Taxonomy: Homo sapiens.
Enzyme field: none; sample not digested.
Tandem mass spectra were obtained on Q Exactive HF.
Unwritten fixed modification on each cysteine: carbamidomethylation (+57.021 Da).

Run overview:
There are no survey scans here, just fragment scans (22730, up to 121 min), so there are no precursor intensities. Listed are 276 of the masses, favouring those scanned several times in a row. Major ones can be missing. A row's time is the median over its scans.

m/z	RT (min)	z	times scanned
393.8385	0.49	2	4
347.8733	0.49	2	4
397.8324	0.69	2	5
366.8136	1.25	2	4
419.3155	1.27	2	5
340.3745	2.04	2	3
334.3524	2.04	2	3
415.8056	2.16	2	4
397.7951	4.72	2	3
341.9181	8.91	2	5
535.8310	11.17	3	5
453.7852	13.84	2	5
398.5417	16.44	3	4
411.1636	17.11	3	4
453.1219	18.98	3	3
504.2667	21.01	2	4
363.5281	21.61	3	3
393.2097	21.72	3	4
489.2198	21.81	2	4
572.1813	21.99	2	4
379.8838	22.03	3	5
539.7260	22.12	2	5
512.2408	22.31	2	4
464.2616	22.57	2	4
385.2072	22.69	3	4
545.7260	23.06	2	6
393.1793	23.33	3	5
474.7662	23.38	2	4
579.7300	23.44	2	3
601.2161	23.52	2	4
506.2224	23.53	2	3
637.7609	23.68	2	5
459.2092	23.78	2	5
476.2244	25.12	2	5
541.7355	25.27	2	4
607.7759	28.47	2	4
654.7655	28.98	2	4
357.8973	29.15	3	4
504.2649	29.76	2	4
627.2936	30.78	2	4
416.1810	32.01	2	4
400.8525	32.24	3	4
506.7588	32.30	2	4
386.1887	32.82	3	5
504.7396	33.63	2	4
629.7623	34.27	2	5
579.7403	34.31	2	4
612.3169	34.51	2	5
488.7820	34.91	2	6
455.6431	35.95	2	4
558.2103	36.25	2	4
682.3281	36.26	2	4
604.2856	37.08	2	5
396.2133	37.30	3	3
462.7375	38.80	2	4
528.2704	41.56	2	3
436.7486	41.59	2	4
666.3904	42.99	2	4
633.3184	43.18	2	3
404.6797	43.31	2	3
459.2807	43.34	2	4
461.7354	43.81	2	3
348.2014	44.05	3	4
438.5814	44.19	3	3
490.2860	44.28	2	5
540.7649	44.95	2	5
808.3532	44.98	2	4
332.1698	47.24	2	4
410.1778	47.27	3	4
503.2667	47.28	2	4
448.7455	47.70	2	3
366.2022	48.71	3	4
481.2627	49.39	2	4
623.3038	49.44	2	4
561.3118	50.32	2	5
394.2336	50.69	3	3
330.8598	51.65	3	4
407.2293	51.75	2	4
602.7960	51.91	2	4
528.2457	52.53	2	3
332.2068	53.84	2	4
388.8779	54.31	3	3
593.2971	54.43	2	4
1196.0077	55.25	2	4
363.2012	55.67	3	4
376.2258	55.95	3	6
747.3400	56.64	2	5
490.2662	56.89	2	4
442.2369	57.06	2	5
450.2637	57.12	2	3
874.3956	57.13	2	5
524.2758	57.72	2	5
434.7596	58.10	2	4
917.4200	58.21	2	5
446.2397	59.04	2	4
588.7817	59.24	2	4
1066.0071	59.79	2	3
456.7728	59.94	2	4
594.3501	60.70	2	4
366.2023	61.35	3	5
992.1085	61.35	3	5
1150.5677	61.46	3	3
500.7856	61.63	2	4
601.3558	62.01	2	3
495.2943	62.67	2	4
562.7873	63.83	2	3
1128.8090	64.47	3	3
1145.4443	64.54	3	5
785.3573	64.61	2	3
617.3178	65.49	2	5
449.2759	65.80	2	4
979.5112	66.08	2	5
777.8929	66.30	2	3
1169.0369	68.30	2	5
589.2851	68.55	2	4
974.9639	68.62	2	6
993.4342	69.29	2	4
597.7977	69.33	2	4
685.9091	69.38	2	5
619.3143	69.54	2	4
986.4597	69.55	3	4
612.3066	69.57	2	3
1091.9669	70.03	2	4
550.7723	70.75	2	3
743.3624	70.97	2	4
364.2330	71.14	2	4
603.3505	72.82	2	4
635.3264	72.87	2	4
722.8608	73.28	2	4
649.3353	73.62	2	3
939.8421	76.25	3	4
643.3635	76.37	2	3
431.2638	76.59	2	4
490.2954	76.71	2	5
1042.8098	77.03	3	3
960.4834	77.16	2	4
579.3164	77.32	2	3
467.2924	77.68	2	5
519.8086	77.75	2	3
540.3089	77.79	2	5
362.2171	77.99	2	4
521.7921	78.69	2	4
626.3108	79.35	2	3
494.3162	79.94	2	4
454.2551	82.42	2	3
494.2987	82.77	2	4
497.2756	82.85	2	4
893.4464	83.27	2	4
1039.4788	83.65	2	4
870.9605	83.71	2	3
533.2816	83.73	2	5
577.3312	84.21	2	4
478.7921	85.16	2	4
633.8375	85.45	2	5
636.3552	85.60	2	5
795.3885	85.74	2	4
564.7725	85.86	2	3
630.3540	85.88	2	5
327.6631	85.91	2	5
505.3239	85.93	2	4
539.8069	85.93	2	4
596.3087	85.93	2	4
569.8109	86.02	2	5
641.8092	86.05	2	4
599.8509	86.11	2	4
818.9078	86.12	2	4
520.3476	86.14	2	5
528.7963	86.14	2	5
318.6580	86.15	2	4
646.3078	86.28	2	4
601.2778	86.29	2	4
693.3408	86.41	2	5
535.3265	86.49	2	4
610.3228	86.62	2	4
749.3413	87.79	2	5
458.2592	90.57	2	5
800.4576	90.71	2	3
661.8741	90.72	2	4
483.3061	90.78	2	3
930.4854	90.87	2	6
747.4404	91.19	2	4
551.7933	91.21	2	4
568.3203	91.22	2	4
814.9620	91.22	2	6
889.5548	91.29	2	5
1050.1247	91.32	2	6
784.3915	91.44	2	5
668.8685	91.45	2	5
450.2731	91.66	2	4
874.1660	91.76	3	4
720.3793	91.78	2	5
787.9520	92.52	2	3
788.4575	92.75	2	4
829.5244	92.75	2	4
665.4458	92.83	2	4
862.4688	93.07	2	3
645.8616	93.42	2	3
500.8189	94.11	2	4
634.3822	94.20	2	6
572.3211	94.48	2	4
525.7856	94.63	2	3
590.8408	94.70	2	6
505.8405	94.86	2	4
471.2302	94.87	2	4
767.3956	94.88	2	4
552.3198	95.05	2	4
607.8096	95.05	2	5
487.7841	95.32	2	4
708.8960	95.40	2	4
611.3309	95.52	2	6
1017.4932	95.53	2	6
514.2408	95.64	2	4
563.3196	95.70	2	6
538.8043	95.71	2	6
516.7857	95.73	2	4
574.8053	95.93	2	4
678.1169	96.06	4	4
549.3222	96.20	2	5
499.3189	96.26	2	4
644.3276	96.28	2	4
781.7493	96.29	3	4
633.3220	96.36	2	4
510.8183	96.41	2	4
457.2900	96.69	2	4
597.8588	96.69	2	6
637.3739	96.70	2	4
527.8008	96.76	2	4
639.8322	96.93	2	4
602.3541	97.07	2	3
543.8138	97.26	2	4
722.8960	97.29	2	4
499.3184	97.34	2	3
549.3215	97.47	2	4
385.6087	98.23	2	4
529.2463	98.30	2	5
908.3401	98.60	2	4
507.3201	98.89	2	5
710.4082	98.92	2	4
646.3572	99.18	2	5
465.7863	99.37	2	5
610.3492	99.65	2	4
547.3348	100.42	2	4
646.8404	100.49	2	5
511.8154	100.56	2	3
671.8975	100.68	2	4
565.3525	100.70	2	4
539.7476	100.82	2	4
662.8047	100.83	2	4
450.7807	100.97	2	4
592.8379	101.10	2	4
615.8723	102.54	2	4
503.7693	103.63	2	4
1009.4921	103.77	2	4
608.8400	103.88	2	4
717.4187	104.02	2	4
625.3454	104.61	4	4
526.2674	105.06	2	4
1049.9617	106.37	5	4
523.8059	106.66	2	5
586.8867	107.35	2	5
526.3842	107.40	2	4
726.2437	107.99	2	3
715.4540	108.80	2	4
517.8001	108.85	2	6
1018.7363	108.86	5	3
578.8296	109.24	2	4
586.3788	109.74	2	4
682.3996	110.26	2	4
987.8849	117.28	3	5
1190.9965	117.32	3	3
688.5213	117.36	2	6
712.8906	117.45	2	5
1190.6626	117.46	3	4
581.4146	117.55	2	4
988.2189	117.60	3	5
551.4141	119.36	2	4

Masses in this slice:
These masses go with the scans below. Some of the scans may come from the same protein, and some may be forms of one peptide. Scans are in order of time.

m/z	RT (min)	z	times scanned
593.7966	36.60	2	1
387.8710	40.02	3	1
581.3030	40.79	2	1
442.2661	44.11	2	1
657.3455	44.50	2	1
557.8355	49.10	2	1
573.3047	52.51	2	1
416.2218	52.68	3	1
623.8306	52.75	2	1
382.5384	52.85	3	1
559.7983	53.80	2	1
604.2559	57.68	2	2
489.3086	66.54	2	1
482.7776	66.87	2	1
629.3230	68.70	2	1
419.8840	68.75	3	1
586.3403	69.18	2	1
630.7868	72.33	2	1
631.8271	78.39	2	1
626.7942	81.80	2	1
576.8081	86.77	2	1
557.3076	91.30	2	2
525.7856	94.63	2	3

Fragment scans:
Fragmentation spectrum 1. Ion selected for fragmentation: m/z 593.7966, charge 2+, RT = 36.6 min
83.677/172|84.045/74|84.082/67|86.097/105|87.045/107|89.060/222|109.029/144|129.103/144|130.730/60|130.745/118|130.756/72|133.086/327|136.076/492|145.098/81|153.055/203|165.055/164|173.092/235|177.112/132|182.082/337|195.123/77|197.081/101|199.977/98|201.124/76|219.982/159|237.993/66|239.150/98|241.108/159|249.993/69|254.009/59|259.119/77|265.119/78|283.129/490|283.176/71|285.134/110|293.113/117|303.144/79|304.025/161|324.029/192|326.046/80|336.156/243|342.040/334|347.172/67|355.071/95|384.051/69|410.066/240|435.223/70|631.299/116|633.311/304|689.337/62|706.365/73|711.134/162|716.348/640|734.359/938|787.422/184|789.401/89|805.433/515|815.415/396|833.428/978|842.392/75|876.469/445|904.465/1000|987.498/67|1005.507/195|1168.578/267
Peptide call: RQYGQTVATY
Confidence: 0.99
Source protein: Carnitine O-palmitoyltransferase 2, mitochondrial (CPT2, P23786)
Peak annotations:
mz,ion
182.082,y1
283.129,y2
633.311,b5
734.359,b6
833.428,b7
904.465,b8
1005.507,b9
265.119,y2-H2O
336.156,y3-H2O
435.223,y4-H2O
716.348,b6-H2O
815.415,b7-H2O
987.498,b9-H2O
706.365,a6
805.433,a7
876.469,a8
145.098,int AT-CO
173.092,int AT
201.124,int TV
84.045,imm(Q-NH3)
136.076,imm(Y)

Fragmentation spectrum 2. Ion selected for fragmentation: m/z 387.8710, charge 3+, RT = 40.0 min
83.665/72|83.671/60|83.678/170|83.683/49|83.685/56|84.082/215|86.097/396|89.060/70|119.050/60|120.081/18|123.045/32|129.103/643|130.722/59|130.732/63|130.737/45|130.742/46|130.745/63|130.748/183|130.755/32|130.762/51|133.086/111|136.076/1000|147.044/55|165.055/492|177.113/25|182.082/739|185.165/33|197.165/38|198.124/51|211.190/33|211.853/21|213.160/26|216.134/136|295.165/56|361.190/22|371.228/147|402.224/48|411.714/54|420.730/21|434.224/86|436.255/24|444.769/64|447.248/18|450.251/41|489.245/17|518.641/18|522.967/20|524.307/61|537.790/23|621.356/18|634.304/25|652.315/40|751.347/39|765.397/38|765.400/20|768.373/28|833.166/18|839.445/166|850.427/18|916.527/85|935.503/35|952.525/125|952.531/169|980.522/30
Peptide call: SKYNM(ox)KVLY
Confidence: 0.99
Source protein: Thy-1 membrane glycoprotein (THY1, P04216)
Peak annotations:
mz,ion
182.082,y1
295.165,y2
537.790,y8^2
216.134,b2
768.373,b6
434.224,b7^2
980.522,b8
198.124,b2-H2O
361.190,b3-H2O
751.347,b6-NH3
916.527,b8-CH4SO
952.531,a8
84.082,imm(K-NH3)
86.097,imm(L/I)
136.076,imm(Y)

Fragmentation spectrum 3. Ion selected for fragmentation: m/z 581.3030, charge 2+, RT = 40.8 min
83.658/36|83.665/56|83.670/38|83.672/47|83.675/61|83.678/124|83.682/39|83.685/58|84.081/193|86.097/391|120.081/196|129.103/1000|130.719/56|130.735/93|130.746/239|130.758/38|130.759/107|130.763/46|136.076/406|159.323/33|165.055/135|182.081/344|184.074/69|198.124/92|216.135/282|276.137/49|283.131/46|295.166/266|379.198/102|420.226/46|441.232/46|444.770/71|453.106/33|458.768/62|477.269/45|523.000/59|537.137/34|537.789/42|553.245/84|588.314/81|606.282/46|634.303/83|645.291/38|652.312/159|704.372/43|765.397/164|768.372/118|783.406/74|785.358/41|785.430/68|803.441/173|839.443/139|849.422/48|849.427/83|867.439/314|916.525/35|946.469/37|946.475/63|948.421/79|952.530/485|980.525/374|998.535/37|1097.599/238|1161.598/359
The same neutral mass as scan 2, at another charge. Recurring here: that scan's b2, b6, b8, y1, y2 and y8^2.
Peptide call: SKYNM(ox)KVLY
Confidence: 0.99
Source protein: Thy-1 membrane glycoprotein (THY1, P04216)
Peak annotations:
mz,ion
182.081,y1
295.166,y2
783.406,y6
946.469,y7
537.789,y8^2
216.135,b2
379.198,b3
768.372,b6
867.439,b7
980.525,b8
198.124,b2-H2O
704.372,b6-CH4SO
803.441,b7-CH4SO
849.427,b7-H2O
916.525,b8-CH4SO
839.443,a7
952.530,a8
1161.598,prec
553.245,int KYNM(ox)
84.081,imm(K-NH3)
86.097,imm(L/I)
136.076,imm(Y)

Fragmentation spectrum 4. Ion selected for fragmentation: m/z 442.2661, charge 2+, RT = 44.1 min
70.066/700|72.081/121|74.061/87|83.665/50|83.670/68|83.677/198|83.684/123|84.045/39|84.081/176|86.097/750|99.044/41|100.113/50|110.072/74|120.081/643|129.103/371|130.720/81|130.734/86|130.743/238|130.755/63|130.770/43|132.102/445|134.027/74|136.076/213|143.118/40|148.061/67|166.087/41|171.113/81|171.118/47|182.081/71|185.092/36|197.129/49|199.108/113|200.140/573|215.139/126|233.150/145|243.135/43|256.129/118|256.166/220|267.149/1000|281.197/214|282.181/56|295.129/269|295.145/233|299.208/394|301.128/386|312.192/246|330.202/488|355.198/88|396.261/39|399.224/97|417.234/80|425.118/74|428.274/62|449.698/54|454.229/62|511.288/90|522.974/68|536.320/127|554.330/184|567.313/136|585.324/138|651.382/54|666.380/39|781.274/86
Peptide call: AKVPASPTL
Confidence: 0.99
Source protein: Transcription factor SOX-11 (SOX11, P35716)
Peak annotations:
mz,ion
132.102,y1
233.150,y2
330.202,y3
417.234,y4
585.324,y6
200.140,b2
299.208,b3
396.261,b4
554.330,b6
651.382,b7
215.139,y2-H2O
312.192,y3-H2O
399.224,y4-H2O
567.313,y6-H2O
666.380,y7-H2O
281.197,b3-H2O
282.181,b3-NH3
536.320,b6-H2O
171.113,int PT-CO
185.092,int SP
197.129,int VP
199.108,int PT
256.129,int PAS
355.198,int VPAS
454.229,int PASPT
70.066,imm(P)
72.081,imm(V)
74.061,imm(T)
84.081,imm(K-NH3)
86.097,imm(L/I)

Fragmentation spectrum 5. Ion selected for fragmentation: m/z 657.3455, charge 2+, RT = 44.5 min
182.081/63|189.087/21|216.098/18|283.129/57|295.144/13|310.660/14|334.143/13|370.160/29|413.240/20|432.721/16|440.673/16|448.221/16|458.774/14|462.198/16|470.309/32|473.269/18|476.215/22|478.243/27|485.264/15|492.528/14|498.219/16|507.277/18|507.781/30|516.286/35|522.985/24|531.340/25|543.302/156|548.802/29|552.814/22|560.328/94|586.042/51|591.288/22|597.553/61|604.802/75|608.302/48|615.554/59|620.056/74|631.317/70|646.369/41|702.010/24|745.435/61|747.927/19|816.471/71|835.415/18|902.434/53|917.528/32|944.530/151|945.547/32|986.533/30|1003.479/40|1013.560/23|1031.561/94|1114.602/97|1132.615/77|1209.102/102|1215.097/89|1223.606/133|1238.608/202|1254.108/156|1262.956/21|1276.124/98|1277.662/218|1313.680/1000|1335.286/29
Peptide call: RKFVDVAQSTY
Confidence: 0.99
Source protein: SEC14 domain and spectrin repeat-containing protein 1 (SESTD1, Q86VW0)
Peak annotations:
mz,ion
182.081,y1
283.129,y2
370.160,y3
498.219,y4
531.340,b4
646.369,b5
745.435,b6
816.471,b7
944.530,b8
1031.561,b9
516.286,b9^2
1132.615,b10
1013.560,b9-H2O
507.277,b9-H2O^2
1114.602,b10-H2O
1313.680,prec

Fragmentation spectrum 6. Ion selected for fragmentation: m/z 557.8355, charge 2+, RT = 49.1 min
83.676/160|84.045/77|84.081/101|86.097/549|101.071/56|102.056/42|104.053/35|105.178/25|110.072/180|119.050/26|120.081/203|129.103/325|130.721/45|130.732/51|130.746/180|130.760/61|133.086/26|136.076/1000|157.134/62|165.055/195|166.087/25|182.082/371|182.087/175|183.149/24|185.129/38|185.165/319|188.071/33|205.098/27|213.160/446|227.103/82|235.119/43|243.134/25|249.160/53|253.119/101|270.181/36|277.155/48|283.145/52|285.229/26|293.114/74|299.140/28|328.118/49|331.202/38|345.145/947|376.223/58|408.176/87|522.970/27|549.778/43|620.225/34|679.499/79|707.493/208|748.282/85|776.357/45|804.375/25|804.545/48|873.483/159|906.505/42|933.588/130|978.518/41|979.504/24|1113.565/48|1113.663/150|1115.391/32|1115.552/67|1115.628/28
Peptide call: IKIRPVPEY
Confidence: 0.95
Source protein: Alkyldihydroxyacetonephosphate synthase, peroxisomal (AGPS, O00116)
Peak annotations:
mz,ion
182.082,y1
408.176,y3
873.483,y7
707.493,b6
804.545,b7
933.588,b8
293.114,y2-H2O
679.499,a6
84.045,imm(E-H2O)
84.081,imm(K-NH3)
86.097,imm(L/I)
102.056,imm(E)
136.076,imm(Y)

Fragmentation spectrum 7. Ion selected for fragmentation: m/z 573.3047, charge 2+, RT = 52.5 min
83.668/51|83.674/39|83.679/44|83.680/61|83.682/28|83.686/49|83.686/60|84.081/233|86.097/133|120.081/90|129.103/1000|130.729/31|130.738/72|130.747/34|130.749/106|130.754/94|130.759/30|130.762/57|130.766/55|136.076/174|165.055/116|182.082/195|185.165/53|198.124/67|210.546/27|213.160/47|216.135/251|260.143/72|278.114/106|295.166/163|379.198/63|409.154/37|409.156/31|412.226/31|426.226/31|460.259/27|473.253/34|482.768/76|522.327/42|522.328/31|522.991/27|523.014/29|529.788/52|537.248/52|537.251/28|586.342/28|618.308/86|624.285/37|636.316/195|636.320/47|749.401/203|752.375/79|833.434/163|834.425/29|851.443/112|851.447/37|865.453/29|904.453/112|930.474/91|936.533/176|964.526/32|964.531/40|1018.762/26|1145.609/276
Against scan 2, the neutral mass is about 16.00 Da lighter. Shared peaks include that scan's b2, y1 and y2. Shifted by that mass, divided by the ion's charge: scan 2's b6 to 752.375, b7^2 to 426.226, b8 to 964.526, y8^2 to 529.788.
Peptide call: SKYNMKVLY
Confidence: 0.99
Source protein: Thy-1 membrane glycoprotein (THY1, P04216)
Peak annotations:
mz,ion
182.082,y1
295.166,y2
522.328,y4
930.474,y7
529.788,y8^2
216.135,b2
379.198,b3
624.285,b5
752.375,b6
851.443,b7
426.226,b7^2
964.526,b8
482.768,b8^2
198.124,b2-H2O
833.434,b7-H2O
834.425,b7-NH3
936.533,a8
1145.609,prec
409.154,int YNM
473.253,int NMKV
537.248,int KYNM
84.081,imm(K-NH3)
86.097,imm(L/I)
136.076,imm(Y)

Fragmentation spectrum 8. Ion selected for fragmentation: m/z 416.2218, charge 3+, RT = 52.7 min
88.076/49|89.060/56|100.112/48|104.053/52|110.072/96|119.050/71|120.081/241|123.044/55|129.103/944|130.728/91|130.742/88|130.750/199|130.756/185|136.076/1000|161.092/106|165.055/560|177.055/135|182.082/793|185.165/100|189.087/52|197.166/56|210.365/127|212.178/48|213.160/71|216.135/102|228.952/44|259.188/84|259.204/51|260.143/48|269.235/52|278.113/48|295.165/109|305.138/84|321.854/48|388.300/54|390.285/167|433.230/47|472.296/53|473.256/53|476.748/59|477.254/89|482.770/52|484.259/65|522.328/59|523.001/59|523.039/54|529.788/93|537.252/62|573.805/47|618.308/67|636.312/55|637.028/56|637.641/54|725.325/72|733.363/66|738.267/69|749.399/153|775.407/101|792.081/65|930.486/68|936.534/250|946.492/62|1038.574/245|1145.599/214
Compared with scan 7, this peptide measures about 101.05 Da heavier. Shared peaks include scan 7's y1, y2, y4, y7 and y8^2. Shifted by that mass, divided by the ion's charge: scan 7's b5 to 725.325 (b6 here), b7^2 to 476.748 (b8^2 here).
Peptide call: TSKYNMKVLY
Confidence: 0.99
Source protein: Thy-1 membrane glycoprotein (THY1, P04216)
Peak annotations:
mz,ion
182.082,y1
295.165,y2
522.328,y4
930.486,y7
529.788,y8^2
1145.599,y9
189.087,b2
725.325,b6
476.748,b8^2
161.092,a2
472.296,int MKVL
473.256,int NMKV
537.252,int KYNM
104.053,imm(M)
136.076,imm(Y)

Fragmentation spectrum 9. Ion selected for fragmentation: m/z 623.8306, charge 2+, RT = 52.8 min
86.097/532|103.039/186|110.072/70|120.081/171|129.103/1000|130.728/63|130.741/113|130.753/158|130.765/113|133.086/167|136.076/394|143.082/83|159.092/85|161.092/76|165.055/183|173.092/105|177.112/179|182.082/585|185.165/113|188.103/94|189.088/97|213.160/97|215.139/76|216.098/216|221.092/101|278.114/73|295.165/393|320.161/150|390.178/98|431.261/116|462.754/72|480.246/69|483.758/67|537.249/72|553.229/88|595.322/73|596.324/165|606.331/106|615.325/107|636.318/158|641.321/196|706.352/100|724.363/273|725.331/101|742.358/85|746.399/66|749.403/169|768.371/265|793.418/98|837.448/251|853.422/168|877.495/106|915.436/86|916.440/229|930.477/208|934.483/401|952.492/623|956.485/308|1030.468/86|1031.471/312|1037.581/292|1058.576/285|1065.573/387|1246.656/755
Same neutral mass as scan 8, at another charge and at about the same time. Recurring here: that scan's b2, b6, y1, y2 and y7.
Peptide call: TSKYNMKVLY
Confidence: 0.99
Source protein: Thy-1 membrane glycoprotein (THY1, P04216)
Peak annotations:
mz,ion
182.082,y1
295.165,y2
930.477,y7
1058.576,y8
189.088,b2
480.246,b4
725.331,b6
853.422,b7
952.492,b8
1065.573,b9
934.483,b8-H2O
161.092,a2
1037.581,a9
1246.656,prec
537.249,int KYNM
86.097,imm(L/I)
136.076,imm(Y)

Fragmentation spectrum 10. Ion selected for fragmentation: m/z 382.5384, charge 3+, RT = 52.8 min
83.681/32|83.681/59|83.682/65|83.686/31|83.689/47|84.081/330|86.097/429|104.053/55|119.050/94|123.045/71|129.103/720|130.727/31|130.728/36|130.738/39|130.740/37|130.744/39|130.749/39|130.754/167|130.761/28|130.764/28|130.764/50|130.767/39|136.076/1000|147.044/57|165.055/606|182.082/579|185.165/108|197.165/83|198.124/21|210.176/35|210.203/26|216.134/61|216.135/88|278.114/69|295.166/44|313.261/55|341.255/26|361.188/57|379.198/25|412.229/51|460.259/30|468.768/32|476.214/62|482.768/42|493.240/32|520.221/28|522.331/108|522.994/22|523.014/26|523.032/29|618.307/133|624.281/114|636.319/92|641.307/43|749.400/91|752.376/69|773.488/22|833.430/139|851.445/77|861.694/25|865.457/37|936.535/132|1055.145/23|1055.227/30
The same neutral mass as scan 7, in a different charge state and at about the same time. The peaks in common include scan 7's b3, b5, b6, b7, b8^2, y1, y2 and y4.
Peptide call: SKYNMKVLY
Confidence: 0.98
Source protein: Thy-1 membrane glycoprotein (THY1, P04216)
Peak annotations:
mz,ion
182.082,y1
295.166,y2
522.331,y4
216.134,b2
379.198,b3
493.240,b4
624.281,b5
752.376,b6
851.445,b7
482.768,b8^2
198.124,b2-H2O
361.188,b3-H2O
476.214,b4-NH3
833.430,b7-H2O
278.114,int YN
341.255,int KVL
84.081,imm(K-NH3)
86.097,imm(L/I)
104.053,imm(M)
136.076,imm(Y)

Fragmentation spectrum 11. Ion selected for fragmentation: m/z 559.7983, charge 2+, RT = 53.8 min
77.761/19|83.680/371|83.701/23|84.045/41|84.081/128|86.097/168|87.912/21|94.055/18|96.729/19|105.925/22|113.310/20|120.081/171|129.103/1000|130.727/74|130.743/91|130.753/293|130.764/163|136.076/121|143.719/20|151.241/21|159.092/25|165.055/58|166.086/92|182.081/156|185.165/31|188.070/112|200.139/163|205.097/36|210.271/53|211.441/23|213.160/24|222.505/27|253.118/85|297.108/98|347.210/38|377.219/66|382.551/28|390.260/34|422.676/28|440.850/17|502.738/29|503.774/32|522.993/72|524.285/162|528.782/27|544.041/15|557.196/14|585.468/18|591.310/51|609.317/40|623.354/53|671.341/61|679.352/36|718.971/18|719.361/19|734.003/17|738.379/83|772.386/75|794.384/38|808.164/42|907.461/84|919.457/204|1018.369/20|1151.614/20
Peptide call: KAFYDAIKY
Confidence: 0.98
Source protein: Gamma-aminobutyric acid type B receptor subunit 2 (GABBR2, O75899)
Peak annotations:
mz,ion
182.081,y1
609.317,y5
772.386,y6
919.457,y7
200.139,b2
347.210,b3
591.310,y5-H2O
84.081,imm(K-NH3)
86.097,imm(L/I)
120.081,imm(F)
136.076,imm(Y)

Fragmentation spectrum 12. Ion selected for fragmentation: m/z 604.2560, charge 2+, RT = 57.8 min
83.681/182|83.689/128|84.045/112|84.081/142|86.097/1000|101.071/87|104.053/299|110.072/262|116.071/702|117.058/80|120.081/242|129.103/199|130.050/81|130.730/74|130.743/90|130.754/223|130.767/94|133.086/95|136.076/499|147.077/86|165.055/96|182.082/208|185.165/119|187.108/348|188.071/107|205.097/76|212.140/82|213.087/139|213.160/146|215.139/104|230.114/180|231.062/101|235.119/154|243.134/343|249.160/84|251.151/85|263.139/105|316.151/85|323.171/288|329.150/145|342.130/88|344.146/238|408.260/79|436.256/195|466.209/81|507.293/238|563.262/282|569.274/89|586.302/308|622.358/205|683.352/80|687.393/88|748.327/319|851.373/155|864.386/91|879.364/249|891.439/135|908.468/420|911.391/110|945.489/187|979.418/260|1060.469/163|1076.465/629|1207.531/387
Peptide call: MPDEATPHYF
Confidence: 0.99
Source protein: Alpha-mannosidase 2 (MAN2A1, Q16706)
Peak annotations:
mz,ion
329.150,y2
466.209,y3
563.262,y4
864.386,y7
979.418,y8
1076.465,y9
879.364,b8
851.373,a8
342.130,int PDE
84.045,imm(E-H2O)
104.053,imm(M)
110.072,imm(H)
120.081,imm(F)
136.076,imm(Y)

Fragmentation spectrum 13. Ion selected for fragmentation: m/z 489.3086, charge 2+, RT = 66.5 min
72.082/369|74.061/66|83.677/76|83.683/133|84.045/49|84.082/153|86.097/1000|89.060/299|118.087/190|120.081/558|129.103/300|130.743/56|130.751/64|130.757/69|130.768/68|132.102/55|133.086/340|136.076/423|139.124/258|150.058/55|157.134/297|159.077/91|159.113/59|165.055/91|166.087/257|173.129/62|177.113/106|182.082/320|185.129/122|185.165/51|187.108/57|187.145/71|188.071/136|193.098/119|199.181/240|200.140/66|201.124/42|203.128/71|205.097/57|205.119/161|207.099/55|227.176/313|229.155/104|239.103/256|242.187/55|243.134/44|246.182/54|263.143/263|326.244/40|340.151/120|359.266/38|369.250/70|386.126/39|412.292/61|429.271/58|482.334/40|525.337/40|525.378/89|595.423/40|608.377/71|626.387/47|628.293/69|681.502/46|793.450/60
Peptide call: AKVILLTGY
Confidence: 0.90
Source protein: Uracil phosphoribosyltransferase homolog (UPRT, Q96BW1)
Peak annotations:
mz,ion
182.082,y1
239.103,y2
340.151,y3
200.140,b2
412.292,b4
525.378,b5
326.244,int VIL
72.082,imm(V)
74.061,imm(T)
84.082,imm(K-NH3)
86.097,imm(L/I)
136.076,imm(Y)

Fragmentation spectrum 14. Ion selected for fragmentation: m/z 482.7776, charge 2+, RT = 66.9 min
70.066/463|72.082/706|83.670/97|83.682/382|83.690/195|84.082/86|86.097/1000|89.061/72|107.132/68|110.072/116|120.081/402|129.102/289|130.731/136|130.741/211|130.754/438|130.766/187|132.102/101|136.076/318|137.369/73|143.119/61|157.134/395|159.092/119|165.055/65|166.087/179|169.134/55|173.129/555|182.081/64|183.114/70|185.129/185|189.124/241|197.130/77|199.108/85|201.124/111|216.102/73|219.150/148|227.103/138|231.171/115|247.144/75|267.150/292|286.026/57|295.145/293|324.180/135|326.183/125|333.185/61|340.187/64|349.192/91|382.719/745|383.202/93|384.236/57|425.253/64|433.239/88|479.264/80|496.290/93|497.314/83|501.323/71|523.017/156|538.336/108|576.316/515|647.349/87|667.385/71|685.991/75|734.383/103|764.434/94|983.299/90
Peptide call: SLPELVHAV
Confidence: 0.98
Source protein: Sestrin-3 (SESN3, P58005)
Peak annotations:
mz,ion
189.124,y2
326.183,y3
425.253,y4
538.336,y5
667.385,y6
764.434,y7
382.719,y7^2
201.124,b2
183.114,b2-H2O
173.129,a2
340.187,int LPE
479.264,int ELVH
576.316,int PELVH
647.349,int PELVHA
70.066,imm(P)
72.082,imm(V)
86.097,imm(L/I)
110.072,imm(H)

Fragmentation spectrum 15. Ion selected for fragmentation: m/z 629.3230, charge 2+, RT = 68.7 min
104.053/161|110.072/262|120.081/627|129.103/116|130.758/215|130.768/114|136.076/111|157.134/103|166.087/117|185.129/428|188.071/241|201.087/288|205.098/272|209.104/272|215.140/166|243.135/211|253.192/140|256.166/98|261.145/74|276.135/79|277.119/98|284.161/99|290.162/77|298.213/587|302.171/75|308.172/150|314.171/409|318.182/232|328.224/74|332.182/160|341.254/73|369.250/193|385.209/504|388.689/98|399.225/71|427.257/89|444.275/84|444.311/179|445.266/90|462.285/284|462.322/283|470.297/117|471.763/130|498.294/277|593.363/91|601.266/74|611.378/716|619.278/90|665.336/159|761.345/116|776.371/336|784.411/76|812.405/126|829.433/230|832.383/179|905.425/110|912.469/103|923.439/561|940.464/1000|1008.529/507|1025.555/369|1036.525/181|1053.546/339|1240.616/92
Peptide call: HAVKNDFQIW
Confidence: 0.99
Source protein: Ubiquitin-associated domain-containing protein 2 (UBAC2, Q8NBM4)
Peak annotations:
mz,ion
205.098,y1
318.182,y2
209.104,b2
308.172,b3
665.336,b6
812.405,b7
940.464,b8
1053.546,b9
290.162,b3-H2O
923.439,b8-NH3
1036.525,b9-NH3
784.411,a7
912.469,a8
1025.555,a9
110.072,imm(H)
120.081,imm(F)

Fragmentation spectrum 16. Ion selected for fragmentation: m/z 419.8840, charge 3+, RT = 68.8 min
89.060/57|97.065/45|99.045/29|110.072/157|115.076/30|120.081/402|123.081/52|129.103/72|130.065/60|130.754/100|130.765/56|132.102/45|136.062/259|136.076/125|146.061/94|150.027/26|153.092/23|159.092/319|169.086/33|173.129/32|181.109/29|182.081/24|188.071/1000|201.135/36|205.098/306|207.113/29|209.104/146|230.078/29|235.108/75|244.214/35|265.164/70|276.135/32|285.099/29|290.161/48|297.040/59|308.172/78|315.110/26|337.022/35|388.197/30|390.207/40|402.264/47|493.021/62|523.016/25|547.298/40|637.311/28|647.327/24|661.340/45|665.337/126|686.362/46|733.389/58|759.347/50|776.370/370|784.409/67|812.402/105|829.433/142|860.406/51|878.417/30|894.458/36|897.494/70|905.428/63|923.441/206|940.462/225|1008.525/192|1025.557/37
The same neutral mass as scan 15, at another charge and at about the same time. Recurring here: scan 15's b2, b3, b6, b7, b8 and y1.
Peptide call: HAVKNDFQIW
Confidence: 0.99
Source protein: Ubiquitin-associated domain-containing protein 2 (UBAC2, Q8NBM4)
Peak annotations:
mz,ion
205.098,y1
209.104,b2
308.172,b3
665.337,b6
812.402,b7
940.462,b8
290.161,b3-H2O
647.327,b6-H2O
923.441,b8-NH3
181.109,a2
784.409,a7
110.072,imm(H)
120.081,imm(F)
159.092,imm(W)

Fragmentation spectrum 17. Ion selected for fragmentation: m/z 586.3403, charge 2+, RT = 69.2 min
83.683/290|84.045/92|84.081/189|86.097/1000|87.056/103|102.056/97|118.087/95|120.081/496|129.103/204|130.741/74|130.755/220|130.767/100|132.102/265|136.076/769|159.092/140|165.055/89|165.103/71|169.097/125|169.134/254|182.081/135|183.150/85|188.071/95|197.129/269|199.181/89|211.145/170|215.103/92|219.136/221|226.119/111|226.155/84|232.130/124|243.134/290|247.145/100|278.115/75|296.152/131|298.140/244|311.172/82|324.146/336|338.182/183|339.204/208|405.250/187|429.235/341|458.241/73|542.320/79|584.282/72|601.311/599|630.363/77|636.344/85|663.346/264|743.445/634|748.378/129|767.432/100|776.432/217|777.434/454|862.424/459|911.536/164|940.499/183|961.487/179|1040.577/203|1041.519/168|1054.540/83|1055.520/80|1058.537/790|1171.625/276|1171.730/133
Peptide call: KLYPQLPAEI
Confidence: 0.99
Source protein: Ectopic P granules protein 5 homolog (EPG5, Q9HCE0)
Peak annotations:
mz,ion
132.102,y1
429.235,y4
542.320,y5
767.432,y7
405.250,b3
630.363,b5
743.445,b6
911.536,b8
1040.577,b9
243.134,y2-H2O
298.140,int PAE
339.204,int PQL
84.045,imm(E-H2O)
84.081,imm(K-NH3)
86.097,imm(L/I)
102.056,imm(E)
136.076,imm(Y)

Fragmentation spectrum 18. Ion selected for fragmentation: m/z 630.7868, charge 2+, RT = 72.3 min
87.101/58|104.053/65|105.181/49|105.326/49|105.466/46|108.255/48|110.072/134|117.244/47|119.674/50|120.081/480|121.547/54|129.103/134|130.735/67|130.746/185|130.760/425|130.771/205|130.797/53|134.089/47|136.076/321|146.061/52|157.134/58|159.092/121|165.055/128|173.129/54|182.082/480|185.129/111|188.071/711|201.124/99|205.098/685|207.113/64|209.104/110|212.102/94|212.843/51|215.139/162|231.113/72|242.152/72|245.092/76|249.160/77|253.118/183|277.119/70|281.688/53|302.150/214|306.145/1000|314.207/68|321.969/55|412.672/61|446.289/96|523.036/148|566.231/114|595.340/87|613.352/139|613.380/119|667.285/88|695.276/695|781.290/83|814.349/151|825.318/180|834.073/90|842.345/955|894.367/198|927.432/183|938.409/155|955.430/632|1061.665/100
Peptide call: HAENNEFITW
Confidence: 0.99
Source protein: Ras GTPase-activating-like protein IQGAP1 (IQGAP1, P46940)
Peak annotations:
mz,ion
205.098,y1
306.145,y2
209.104,b2
566.231,b5
695.276,b6
842.345,b7
955.430,b8
825.318,b7-NH3
412.672,b7-H2O^2
938.409,b8-NH3
667.285,a6
814.349,a7
927.432,a8
215.139,int IT
277.119,int EF
110.072,imm(H)
120.081,imm(F)
159.092,imm(W)

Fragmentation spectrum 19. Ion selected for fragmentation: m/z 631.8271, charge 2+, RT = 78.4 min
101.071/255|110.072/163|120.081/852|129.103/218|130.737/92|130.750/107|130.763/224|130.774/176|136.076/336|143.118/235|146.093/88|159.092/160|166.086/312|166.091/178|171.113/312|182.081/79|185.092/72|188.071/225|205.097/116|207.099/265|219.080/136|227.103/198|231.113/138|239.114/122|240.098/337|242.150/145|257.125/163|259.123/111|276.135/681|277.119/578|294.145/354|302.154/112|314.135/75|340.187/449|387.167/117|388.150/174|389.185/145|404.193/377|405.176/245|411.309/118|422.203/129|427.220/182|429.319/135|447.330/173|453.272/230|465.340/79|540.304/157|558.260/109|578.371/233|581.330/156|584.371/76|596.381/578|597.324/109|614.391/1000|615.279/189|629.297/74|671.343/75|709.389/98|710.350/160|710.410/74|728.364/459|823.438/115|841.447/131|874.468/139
Peptide call: VAMSPELIQQF
Confidence: 0.99
Source protein: Importin-9 (IPO9, Q96P70)
Peak annotations:
mz,ion
166.086,y1
294.145,y2
422.203,y3
874.468,y7
171.113,b2
302.154,b3
389.185,b4
615.279,b6
728.364,b7
841.447,b8
276.135,y2-H2O
277.119,y2-NH3
404.193,y3-H2O
405.176,y3-NH3
710.350,b7-H2O
823.438,b8-H2O
143.118,a2
314.135,int SPE
340.187,int PEL
387.167,int AMSP
427.220,int SPEL
453.272,int PELI
581.330,int PELIQ
709.389,int PELIQQ
101.071,imm(Q)
120.081,imm(F)

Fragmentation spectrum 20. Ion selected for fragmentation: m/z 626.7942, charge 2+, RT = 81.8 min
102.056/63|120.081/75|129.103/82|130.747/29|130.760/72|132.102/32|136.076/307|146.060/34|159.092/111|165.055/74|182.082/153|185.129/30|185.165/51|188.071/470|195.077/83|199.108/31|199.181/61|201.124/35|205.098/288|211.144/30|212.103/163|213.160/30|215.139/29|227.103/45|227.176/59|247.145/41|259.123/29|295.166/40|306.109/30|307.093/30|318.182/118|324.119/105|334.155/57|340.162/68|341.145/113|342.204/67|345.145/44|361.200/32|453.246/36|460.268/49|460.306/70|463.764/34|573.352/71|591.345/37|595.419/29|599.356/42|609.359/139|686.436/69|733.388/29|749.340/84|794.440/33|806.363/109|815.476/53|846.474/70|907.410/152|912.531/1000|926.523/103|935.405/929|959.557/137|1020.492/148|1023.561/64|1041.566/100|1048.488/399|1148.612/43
Peptide call: NAREFMGELW
Confidence: 0.85
Source protein: Serine/arginine repetitive matrix protein 1 (SRRM1, Q8IYB3)
Peak annotations:
mz,ion
205.098,y1
318.182,y2
749.340,b6
806.363,b7
935.405,b8
1048.488,b9
907.410,a8
1020.492,a9
102.056,imm(E)
120.081,imm(F)
159.092,imm(W)

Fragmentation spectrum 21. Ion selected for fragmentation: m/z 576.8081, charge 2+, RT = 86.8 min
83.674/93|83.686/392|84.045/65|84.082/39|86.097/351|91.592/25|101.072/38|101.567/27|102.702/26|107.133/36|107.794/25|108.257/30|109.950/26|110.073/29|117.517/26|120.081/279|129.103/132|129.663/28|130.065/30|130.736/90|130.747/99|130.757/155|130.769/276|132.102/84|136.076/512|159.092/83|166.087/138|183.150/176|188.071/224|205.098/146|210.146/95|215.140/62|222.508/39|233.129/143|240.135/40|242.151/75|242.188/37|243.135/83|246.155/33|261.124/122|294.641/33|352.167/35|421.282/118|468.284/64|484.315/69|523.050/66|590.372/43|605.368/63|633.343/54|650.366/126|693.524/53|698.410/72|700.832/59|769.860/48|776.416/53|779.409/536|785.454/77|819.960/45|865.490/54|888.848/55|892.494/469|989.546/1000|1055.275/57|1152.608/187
Peptide call: YPLEKIGFW
Confidence: 0.99
Source protein: Plasmanylethanolamine desaturase 1 (PEDS1, A5PLL7)
Peak annotations:
mz,ion
205.098,y1
352.167,y2
650.366,y5
779.409,y6
892.494,y7
989.546,y8
261.124,b2
633.343,y5-NH3
233.129,a2
1152.608,prec
215.140,int LE-CO
242.188,int KI
243.135,int LE
468.284,int PLEK
484.315,int LEKI
84.045,imm(E-H2O)
84.082,imm(K-NH3)
86.097,imm(L/I)
120.081,imm(F)
136.076,imm(Y)
159.092,imm(W)

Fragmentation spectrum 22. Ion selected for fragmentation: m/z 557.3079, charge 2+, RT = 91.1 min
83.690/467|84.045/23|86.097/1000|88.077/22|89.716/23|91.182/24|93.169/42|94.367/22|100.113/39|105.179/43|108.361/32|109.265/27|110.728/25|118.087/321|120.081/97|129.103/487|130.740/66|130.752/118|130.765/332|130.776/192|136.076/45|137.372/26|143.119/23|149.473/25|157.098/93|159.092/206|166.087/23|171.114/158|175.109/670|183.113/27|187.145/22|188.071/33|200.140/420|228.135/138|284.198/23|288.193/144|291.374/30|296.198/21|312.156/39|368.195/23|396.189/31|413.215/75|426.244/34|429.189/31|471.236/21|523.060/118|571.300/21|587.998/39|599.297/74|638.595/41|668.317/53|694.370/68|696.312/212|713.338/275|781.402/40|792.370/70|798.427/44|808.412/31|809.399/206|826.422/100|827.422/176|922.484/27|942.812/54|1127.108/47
Peptide call: NLWGGQGLLGV
Confidence: 0.99
Source protein: Golgi reassembly-stacking protein 2 (GORASP2, Q9H8Y8)
Peak annotations:
mz,ion
118.087,y1
175.109,y2
288.193,y3
228.135,b2
471.236,b4
713.338,b7
826.422,b8
157.098,y2-H2O
696.312,b7-NH3
808.412,b8-H2O
809.399,b8-NH3
922.484,b9-NH3
200.140,a2
798.427,a8
143.119,int GL-CO
171.114,int GL
284.198,int GLL
429.189,int WGGQ
84.045,imm(Q-NH3)
86.097,imm(L/I)
159.092,imm(W)

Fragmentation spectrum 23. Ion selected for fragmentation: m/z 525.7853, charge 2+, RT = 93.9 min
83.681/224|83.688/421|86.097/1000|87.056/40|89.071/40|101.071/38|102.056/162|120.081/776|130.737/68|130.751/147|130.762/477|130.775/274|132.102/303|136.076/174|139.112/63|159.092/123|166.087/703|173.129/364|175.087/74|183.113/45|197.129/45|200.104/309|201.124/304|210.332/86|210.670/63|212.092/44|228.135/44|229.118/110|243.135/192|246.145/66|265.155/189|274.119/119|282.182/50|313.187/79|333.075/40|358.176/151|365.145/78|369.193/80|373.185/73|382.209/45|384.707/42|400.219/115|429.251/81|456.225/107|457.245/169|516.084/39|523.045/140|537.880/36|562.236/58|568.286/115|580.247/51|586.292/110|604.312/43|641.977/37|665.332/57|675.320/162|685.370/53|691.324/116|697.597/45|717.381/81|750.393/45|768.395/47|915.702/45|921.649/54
Peptide call: AQISWVTVF
Confidence: 0.99
Source protein: Very-long-chain enoyl-CoA reductase (TECR, Q9NZ01)
Peak annotations:
mz,ion
166.087,y1
265.155,y2
200.104,b2
313.187,b3
400.219,b4
685.370,b6
382.209,b4-H2O
568.286,b5-H2O
373.185,int SWV
86.097,imm(L/I)
101.071,imm(Q)
120.081,imm(F)
159.092,imm(W)

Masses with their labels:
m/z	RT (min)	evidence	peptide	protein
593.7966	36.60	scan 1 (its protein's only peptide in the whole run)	RQYGQTVATY	CPT2 (rests on one peptide)
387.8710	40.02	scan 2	SKYNM(ox)KVLY	THY1
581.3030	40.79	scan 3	SKYNM(ox)KVLY	THY1
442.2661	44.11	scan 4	AKVPASPTL	SOX11
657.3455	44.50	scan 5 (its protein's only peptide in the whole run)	RKFVDVAQSTY	SESTD1 (rests on one peptide)
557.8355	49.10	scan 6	IKIRPVPEY	AGPS
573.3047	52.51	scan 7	SKYNMKVLY	THY1
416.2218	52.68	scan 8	TSKYNMKVLY	THY1
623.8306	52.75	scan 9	TSKYNMKVLY	THY1
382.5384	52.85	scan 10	SKYNMKVLY	THY1
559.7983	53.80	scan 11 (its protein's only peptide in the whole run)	KAFYDAIKY	GABBR2 (rests on one peptide)
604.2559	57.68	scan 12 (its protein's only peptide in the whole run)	MPDEATPHYF	MAN2A1 (rests on one peptide)
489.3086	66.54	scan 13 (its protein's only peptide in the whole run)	AKVILLTGY	UPRT (rests on one peptide)
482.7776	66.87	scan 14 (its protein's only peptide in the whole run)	SLPELVHAV	SESN3 (rests on one peptide)
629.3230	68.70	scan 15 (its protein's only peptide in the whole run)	HAVKNDFQIW	UBAC2 (rests on one peptide)
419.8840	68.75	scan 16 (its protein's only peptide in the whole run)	HAVKNDFQIW	UBAC2 (rests on one peptide)
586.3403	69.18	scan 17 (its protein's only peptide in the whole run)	KLYPQLPAEI	EPG5 (rests on one peptide)
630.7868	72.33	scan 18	HAENNEFITW	IQGAP1
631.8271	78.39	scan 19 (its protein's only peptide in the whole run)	VAMSPELIQQF	IPO9 (rests on one peptide)
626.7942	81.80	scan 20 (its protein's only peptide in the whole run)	NAREFMGELW	SRRM1 (rests on one peptide)
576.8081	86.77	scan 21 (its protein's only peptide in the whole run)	YPLEKIGFW	PEDS1 (rests on one peptide)
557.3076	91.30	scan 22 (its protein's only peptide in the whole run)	NLWGGQGLLGV	GORASP2 (rests on one peptide)
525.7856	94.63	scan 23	AQISWVTVF	TECR

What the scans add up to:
- Scans 2, 3, 7, 8, 9 and 10: 2 peptides of Thy-1 membrane glycoprotein (THY1, P04216). These scans cover residues 81-90 of its 161 residues.